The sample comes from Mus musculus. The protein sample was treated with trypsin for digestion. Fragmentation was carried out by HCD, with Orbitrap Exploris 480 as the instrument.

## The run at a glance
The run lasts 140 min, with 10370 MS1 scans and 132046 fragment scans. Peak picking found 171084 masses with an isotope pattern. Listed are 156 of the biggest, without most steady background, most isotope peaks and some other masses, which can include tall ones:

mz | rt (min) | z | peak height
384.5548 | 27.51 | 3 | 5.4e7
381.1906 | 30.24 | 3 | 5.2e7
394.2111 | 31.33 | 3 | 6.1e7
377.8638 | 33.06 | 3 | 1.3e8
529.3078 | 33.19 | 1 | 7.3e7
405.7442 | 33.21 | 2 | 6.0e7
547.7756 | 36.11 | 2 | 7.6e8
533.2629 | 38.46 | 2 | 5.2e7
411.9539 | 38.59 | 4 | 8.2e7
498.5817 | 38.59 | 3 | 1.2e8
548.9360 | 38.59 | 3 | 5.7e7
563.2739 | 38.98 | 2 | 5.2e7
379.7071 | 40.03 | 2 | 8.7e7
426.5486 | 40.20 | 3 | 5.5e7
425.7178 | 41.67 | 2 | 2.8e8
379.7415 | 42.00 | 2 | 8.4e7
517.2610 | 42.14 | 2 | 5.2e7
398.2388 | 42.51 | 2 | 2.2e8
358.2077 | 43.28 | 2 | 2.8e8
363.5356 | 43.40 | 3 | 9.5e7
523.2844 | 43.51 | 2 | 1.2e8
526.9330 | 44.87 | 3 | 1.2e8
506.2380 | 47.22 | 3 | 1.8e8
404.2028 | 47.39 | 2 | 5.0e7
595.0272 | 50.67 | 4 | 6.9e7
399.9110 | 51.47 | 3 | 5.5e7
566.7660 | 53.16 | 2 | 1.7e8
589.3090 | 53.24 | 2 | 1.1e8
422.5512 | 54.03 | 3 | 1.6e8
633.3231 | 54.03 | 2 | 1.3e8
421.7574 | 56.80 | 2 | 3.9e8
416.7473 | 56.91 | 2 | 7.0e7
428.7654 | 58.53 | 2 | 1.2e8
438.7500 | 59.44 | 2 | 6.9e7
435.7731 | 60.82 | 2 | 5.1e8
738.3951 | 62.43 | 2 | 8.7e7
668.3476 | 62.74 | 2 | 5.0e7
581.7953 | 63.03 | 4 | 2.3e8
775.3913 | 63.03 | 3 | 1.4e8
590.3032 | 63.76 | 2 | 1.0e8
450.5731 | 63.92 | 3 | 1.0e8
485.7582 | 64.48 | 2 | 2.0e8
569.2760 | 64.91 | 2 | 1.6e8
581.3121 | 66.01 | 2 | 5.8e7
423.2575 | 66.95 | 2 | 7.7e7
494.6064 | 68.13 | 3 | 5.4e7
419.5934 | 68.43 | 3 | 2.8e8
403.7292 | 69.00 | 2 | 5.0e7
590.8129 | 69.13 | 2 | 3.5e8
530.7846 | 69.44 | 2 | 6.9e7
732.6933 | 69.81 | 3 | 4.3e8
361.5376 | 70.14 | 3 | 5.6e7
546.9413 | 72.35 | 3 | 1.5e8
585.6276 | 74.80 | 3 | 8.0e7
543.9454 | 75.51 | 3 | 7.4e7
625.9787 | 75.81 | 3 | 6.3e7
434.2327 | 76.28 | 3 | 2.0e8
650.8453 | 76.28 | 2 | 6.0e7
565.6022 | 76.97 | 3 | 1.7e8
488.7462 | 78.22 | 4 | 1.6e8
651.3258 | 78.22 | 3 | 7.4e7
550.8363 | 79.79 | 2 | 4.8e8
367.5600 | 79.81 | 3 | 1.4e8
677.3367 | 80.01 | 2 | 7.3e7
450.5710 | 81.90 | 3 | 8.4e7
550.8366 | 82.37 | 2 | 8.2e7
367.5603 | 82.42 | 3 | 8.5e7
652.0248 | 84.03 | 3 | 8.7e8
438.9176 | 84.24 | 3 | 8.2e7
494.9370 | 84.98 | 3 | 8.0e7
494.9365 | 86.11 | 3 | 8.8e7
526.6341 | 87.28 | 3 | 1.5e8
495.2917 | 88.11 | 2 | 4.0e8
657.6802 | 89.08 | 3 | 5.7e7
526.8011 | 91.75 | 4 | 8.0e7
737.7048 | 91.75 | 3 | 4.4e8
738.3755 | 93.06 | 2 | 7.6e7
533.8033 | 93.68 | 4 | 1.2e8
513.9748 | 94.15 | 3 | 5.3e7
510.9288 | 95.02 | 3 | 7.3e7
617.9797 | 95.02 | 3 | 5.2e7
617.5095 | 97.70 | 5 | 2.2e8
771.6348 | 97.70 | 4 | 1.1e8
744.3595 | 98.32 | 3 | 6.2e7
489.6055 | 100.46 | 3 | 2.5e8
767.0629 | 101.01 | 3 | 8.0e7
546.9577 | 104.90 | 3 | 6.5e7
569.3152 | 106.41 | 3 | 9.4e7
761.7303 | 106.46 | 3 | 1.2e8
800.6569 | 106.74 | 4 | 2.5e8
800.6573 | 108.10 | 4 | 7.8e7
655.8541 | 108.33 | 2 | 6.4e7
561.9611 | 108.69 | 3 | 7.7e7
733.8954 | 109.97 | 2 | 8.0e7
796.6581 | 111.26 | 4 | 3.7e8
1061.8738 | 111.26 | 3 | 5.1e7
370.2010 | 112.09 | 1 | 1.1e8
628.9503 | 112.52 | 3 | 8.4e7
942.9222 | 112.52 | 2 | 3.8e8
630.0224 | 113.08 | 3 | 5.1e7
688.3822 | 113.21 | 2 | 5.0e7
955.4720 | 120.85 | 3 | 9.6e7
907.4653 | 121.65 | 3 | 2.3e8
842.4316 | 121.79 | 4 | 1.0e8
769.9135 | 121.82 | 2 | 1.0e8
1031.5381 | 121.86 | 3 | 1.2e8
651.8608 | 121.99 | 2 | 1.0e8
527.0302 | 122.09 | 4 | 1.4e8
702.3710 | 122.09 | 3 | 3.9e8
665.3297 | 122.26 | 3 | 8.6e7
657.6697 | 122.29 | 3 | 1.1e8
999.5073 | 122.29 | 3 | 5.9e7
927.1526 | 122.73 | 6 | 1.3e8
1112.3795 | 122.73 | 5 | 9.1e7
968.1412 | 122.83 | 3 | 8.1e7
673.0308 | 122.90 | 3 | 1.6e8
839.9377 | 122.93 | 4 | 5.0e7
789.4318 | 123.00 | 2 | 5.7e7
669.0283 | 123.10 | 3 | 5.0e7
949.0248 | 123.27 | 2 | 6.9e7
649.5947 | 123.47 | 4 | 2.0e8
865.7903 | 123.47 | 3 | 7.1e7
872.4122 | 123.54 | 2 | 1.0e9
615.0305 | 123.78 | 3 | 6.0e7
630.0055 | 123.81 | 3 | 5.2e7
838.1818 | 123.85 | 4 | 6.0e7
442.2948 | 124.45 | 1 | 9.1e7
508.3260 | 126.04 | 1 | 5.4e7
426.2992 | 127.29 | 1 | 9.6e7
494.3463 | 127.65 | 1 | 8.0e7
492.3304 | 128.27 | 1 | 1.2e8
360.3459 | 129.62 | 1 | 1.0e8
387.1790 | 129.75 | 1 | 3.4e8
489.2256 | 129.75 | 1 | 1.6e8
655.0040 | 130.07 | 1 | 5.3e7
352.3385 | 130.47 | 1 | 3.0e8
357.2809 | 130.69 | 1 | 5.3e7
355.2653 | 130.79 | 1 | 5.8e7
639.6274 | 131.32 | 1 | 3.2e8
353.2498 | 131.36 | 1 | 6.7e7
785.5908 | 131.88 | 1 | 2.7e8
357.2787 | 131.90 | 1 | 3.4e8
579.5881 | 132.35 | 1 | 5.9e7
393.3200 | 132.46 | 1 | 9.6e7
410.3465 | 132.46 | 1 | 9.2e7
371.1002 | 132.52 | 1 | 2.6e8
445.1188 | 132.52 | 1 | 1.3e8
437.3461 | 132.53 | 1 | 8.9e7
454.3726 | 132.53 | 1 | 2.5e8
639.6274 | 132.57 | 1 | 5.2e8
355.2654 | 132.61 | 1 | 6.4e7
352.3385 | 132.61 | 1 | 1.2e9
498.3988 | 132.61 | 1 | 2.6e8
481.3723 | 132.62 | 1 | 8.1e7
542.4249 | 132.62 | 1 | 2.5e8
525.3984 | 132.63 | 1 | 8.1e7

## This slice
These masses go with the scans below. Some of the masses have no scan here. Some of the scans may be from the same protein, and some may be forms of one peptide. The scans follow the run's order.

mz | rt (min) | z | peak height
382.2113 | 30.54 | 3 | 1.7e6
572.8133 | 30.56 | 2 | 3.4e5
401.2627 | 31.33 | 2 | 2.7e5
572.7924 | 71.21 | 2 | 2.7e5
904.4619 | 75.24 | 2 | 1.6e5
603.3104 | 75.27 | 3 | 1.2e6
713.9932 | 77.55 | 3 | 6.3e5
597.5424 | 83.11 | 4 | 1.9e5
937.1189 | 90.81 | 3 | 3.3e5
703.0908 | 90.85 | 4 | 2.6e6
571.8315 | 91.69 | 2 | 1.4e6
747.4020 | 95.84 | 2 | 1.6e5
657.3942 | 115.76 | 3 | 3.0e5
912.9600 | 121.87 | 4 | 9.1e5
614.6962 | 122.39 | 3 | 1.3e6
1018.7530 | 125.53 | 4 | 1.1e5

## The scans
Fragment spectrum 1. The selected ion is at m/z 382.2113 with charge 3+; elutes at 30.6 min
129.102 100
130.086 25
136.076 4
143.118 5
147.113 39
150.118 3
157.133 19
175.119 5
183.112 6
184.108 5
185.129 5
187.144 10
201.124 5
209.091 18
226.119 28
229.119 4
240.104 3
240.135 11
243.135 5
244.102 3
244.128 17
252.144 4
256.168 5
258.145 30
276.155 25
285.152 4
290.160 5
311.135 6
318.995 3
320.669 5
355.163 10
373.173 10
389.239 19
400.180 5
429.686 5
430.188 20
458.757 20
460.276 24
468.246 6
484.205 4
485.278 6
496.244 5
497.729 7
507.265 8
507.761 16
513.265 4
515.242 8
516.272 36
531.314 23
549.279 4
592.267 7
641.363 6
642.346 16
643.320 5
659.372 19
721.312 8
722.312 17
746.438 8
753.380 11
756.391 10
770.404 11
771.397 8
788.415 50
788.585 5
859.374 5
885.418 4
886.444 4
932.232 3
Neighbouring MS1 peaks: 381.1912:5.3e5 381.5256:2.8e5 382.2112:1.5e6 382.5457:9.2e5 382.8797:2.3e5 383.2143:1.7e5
Leading candidate: LDKEQAALEK (confidence 99%)
Assigned peaks:
129.102 → y1-H2O
788.415 → y7
147.113 → y1
516.272 → y9^2
258.145 → y2-H2O
130.086 → y1-NH3
276.155 → y2
460.276 → y4
531.314 → y5
458.757 → y8^2
157.133 → int. AL-CO
389.239 → y3
659.372 → y6
244.128 → int. DK
642.346 → y6-NH3
507.761 → y9-NH3^2
770.404 → y7-H2O
355.163 → int. DKE-H2O
756.391 → b7
373.173 → int. DKE
507.265 → y9-H2O^2
468.246 → b4-H2O
641.363 → y6-H2O
400.180 → int. EQAA
185.129 → int. AL
243.135 → int. LE
201.124 → a2
256.168 → int. AAL
229.119 → b2

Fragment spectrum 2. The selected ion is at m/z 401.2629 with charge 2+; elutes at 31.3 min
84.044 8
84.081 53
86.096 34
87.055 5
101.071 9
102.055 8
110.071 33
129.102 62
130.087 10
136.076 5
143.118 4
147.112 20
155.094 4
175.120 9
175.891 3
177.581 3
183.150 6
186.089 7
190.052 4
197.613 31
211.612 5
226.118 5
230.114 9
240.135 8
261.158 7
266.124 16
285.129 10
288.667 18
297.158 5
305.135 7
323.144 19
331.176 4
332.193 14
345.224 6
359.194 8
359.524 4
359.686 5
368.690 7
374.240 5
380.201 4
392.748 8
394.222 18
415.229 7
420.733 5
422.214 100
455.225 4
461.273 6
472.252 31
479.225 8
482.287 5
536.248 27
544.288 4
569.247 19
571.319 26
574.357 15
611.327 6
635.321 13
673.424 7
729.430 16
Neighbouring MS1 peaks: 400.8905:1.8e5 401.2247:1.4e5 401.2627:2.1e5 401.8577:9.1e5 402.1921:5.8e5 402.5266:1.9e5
Leading candidate: KVISLNK (confidence 90%)
Assigned peaks:
129.102 → y1-H2O
84.081 → K-NH3 immonium
86.096 → L/I immonium
147.112 → y1
574.357 → y5
130.087 → y1-NH3
392.748 → prec-NH3^2
261.158 → y2
673.424 → y6
461.273 → y4
374.240 → y3
87.055 → N immonium

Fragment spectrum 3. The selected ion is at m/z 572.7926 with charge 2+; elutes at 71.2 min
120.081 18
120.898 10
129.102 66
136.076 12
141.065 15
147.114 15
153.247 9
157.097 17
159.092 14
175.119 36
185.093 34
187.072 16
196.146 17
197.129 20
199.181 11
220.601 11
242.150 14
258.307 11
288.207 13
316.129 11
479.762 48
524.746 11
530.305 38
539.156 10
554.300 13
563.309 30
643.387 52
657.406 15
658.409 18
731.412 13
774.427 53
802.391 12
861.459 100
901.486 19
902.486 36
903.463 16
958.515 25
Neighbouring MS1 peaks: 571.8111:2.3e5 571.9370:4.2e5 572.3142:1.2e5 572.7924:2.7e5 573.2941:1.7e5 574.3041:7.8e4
Leading candidate: ADPSMLQNLR (confidence 99%)
Assigned peaks:
861.459 → y7
774.427 → y6
643.387 → y5
479.762 → y8^2
530.305 → y4
175.119 → y1
185.093 → int. PS
958.515 → y8
157.097 → int. PS-CO
187.072 → b2
242.150 → int. LQ
288.207 → y2

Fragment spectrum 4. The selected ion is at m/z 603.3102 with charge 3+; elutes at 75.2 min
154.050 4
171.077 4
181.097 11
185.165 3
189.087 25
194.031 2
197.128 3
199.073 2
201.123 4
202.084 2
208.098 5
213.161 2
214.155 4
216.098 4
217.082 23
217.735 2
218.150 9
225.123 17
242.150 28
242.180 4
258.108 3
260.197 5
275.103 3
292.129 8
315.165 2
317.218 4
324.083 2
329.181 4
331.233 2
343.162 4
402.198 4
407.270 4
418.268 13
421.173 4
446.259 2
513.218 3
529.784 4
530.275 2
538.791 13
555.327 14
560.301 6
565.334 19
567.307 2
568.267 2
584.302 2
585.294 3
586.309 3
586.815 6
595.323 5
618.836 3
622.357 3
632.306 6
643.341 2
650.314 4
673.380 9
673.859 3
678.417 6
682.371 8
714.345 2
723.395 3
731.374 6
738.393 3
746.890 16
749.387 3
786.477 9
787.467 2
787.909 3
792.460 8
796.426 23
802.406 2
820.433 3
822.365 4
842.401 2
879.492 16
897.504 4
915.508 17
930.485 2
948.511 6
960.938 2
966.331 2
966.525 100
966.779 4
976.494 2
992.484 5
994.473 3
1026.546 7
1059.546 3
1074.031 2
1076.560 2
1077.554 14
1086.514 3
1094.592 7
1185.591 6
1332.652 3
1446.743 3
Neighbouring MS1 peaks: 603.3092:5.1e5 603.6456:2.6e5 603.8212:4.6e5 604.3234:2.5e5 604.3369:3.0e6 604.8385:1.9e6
Leading candidate: SEVEQQRDLTSQFLK (confidence 99%)
Assigned peaks:
189.087 → a2
796.426 → y13^2
217.082 → b2
746.890 → y12^2
682.371 → y11^2
260.197 → y2
407.270 → y3
622.357 → y5
787.909 → y13-NH3^2
673.859 → y11-NH3^2
199.073 → b2-H2O

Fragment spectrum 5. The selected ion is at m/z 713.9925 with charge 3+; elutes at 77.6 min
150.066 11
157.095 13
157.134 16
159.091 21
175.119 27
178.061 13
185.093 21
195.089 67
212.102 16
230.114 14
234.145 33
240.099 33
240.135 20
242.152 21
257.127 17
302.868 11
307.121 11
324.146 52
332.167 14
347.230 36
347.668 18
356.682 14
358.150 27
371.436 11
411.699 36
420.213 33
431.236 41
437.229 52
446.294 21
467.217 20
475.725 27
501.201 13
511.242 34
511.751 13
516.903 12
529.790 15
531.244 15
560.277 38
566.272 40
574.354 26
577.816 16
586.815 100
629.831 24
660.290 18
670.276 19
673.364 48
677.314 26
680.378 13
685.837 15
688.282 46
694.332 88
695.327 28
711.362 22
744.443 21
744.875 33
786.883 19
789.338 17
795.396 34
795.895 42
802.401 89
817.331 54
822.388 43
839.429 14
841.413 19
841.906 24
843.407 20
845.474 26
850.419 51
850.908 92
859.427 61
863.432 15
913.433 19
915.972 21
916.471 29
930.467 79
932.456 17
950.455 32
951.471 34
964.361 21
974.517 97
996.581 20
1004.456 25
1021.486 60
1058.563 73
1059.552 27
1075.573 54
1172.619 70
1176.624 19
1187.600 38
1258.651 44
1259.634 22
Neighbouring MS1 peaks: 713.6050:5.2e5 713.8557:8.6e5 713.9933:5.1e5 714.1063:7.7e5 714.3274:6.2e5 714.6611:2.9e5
Leading candidate: GHYGSWEM(ox)TTGDEVQVLSK (confidence 99%)
Assigned peaks:
974.517 → y9
195.089 → b2
1075.573 → y10
817.331 → b7
688.282 → b6
347.230 → y3
234.145 → y2
358.150 → b3
574.354 → y5
964.361 → b8
446.294 → y4
159.091 → W immonium
670.276 → b6-H2O
1176.624 → y11
660.290 → a6
789.338 → a7

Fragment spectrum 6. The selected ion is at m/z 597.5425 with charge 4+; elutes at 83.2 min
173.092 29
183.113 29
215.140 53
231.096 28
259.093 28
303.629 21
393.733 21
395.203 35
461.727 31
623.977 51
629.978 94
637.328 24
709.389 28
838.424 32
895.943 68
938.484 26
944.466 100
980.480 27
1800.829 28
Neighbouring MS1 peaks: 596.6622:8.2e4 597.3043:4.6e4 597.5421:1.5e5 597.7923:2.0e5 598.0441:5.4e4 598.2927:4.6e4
Leading candidate: GAEELPDEESRVHSTLLEYGR (confidence 90%)
Assigned peaks:
944.466 → y16^2
629.978 → y16^3
895.943 → y15^2
215.140 → int. TL
395.203 → y3
838.424 → y14^2
709.389 → y12^2
259.093 → int. EE
231.096 → int. EE-CO
938.484 → y8
637.328 → y5

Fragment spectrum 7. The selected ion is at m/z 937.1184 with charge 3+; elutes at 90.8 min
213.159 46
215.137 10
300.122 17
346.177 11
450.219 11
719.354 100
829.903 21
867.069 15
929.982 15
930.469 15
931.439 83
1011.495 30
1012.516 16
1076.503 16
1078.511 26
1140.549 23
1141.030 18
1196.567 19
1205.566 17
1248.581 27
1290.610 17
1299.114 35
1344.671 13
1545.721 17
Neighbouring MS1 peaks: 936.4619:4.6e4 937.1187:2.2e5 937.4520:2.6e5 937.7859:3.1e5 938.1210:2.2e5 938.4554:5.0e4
Leading candidate: VLTSEEEYSLLSDKHFPDPTASSEK (confidence 90%)
Assigned peaks:
719.354 → y7
931.439 → y9
213.159 → b2
1299.114 → y23^2
1011.495 → y18^2
1248.581 → y22^2
1078.511 → y10
1140.549 → y20^2
829.903 → y15^2
1196.567 → y21-NH3^2
1545.721 → y14
1290.610 → y23-NH3^2
450.219 → y4

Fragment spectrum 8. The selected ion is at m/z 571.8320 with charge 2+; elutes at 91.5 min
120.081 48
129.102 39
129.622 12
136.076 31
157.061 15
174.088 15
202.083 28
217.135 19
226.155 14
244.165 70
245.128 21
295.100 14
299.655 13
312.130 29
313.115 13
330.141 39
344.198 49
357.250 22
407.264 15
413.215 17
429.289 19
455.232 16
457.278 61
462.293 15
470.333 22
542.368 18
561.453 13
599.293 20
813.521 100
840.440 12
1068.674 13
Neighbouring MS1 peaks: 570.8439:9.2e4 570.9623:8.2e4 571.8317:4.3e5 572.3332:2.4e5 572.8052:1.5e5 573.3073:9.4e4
Leading candidate: NSQPFVLLPK (confidence 99%)
Assigned peaks:
813.521 → y7
244.165 → y2
457.278 → int. PFVL
344.198 → int. PFV
120.081 → F immonium
330.141 → b3
129.102 → y1-H2O
312.130 → b3-H2O
202.083 → b2
470.333 → y4
357.250 → y3
245.128 → int. PF
217.135 → int. PF-CO
407.264 → y7^2
174.088 → a2
226.155 → y2-H2O
313.115 → b3-NH3

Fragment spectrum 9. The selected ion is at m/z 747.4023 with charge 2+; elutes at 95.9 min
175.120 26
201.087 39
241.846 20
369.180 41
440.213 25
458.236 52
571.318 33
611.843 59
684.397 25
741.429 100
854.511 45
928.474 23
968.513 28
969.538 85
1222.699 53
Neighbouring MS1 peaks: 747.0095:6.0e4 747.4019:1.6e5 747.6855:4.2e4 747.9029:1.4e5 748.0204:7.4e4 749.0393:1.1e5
Leading candidate: AEAPGVDLGILPEGR (confidence 99%)
Assigned peaks:
741.429 → y7
969.538 → y9
611.843 → y12^2
1222.699 → y12
458.236 → y4
854.511 → y8
369.180 → b4
201.087 → b2
571.318 → y5
175.120 → y1
684.397 → y6

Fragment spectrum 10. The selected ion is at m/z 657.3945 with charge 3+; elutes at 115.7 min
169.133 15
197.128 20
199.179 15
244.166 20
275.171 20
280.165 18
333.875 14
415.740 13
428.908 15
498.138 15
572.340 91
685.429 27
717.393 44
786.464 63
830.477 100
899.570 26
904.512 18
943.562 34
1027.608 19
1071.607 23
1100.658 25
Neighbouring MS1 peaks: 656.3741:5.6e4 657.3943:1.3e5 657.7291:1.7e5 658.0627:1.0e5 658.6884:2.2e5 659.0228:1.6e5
Leading candidate: KIFQEALIQITLPTVQK (confidence 99%)
Assigned peaks:
830.477 → b7
572.340 → y5
786.464 → y7
717.393 → b6
943.562 → b8
685.429 → y6
899.570 → y8
1071.607 → b9
275.171 → y2
1027.608 → y9
415.740 → b7^2

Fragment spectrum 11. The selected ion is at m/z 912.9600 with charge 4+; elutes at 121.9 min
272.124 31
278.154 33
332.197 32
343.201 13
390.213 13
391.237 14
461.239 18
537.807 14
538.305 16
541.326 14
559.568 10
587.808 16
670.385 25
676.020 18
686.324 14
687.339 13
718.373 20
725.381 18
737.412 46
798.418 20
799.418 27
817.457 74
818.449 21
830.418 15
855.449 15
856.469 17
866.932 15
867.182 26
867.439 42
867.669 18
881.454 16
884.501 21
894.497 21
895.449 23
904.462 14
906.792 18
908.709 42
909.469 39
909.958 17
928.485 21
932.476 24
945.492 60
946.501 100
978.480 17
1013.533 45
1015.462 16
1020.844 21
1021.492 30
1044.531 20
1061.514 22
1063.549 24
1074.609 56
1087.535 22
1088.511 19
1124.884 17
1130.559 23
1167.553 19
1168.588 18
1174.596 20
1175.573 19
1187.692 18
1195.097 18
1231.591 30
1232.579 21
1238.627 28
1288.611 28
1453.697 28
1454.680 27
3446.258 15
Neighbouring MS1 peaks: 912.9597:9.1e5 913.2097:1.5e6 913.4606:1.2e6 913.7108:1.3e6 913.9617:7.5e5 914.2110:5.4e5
Leading candidate: ALFEKEVDELSQSFHATQDSAQLKEGLQQLMK (confidence 99%)
Assigned peaks:
946.501 → y8
817.457 → b7
1074.609 → y9
737.412 → y13^2
1013.533 → y18^2
867.439 → y30^4 2nd isotope
908.709 → prec-NH3^4
909.469 → y16^2
278.154 → y2
332.197 → b3
1231.591 → b22^2
867.182 → y30^4 isotope
1063.549 → y28^3
932.476 → b8
1130.559 → y20^2
1061.514 → b9
1020.844 → y27^3
928.485 → y8-H2O
718.373 → b6
1174.596 → b10
1167.553 → b21^2
1088.511 → b19^2
1187.692 → y10
461.239 → b4
676.020 → y18^3
538.305 → y9^2 isotope
587.808 → b10^2
866.932 → y30^4
537.807 → y9^2
391.237 → y3

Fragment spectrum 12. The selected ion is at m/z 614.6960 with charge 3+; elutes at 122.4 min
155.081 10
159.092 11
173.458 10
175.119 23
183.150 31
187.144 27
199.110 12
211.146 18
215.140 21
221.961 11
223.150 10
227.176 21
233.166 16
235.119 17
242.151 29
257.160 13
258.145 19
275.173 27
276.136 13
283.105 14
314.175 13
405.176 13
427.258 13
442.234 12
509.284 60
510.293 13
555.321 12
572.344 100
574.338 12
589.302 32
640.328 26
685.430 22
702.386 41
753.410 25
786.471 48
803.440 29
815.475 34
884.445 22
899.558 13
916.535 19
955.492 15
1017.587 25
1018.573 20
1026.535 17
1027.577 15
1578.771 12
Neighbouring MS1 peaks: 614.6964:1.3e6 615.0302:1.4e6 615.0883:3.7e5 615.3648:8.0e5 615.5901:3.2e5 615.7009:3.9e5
Relative to scan 10, this peptide measures about 128.10 Da lighter. The peaks in common include that scan's y2, y5, y6, y7 and y8. Shifted by that mass: that scan's b6 to 589.302 (b5 here), b7 to 702.386 (b6 here), b8 to 815.475 (b7 here).
Leading candidate: IFQEALIQITLPTVQK (confidence 99%)
Assigned peaks:
572.344 → y5
786.471 → y7
702.386 → b6
815.475 → b7
589.302 → b5
275.173 → y2
685.430 → y6
258.145 → y2-NH3
233.166 → a2
314.175 → int. EAL
405.176 → int. FQE
899.558 → y8
427.258 → int. EALI
257.160 → y2-H2O
442.234 → int. QEAL
555.321 → y5-NH3

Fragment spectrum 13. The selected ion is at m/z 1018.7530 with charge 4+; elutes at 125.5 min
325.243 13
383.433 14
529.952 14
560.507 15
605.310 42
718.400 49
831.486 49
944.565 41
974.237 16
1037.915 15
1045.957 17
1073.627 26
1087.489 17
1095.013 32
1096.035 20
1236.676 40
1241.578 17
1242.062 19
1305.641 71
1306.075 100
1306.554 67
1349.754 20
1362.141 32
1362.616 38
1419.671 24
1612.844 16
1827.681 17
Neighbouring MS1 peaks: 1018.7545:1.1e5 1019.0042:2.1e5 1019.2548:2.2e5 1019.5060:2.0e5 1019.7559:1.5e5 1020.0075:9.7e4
Leading candidate: YEQFIFADHTNMIHVENVYEEILYEILLDETLK (confidence 90%)
Assigned peaks:
831.486 → y7
718.400 → y6
605.310 → y5
944.565 → y8
1236.676 → y10
1362.141 → b22^2
1095.013 → b18^2
1073.627 → y9
1349.754 → y11

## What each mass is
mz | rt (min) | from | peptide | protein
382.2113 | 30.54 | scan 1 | LDKEQAALEK | Ccdc93
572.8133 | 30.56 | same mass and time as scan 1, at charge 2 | LDKEQAALEK | Ccdc93
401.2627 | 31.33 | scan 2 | KVISLNK | Ccdc93
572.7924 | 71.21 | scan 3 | ADPSMLQNLR | Ccdc93
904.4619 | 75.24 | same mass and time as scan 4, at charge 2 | SEVEQQRDLTSQFLK | Niban1
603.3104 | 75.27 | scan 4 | SEVEQQRDLTSQFLK | Niban1
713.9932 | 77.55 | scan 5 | GHYGSWEM(ox)TTGDEVQVLSK | Niban1
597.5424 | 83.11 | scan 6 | GAEELPDEESRVHSTLLEYGR | Ccdc93
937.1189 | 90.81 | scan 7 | VLTSEEEYSLLSDKHFPDPTASSEK | Niban1
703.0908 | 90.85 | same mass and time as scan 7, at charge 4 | VLTSEEEYSLLSDKHFPDPTASSEK | Niban1
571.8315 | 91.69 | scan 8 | NSQPFVLLPK | Niban1
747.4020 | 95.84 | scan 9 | AEAPGVDLGILPEGR | Niban1
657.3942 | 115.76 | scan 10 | KIFQEALIQITLPTVQK | Niban1
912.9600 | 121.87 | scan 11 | ALFEKEVDELSQSFHATQDSAQLKEGLQQLMK | Niban1
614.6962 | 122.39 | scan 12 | IFQEALIQITLPTVQK | Niban1
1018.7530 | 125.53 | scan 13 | YEQFIFADHTNMIHVENVYEEILYEILLDETLK | Niban1

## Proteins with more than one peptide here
- Scans 1, 2, 3 and 6: 4 peptides of Coiled-coil domain-containing protein 93 (Ccdc93, Q7TQK5). These scans cover residues 187-207, 318-324, 364-373 and 378-387 of its 629 residues.
- Scans 4, 5, 7, 8, 9, 10, 11, 12 and 13: 9 peptides of Protein Niban 1 (Niban1, Q3UW53). These scans cover residues 46-60, 125-159, 224-242, 366-397, 493-509, 522-554 and 771-785 of its 926 residues.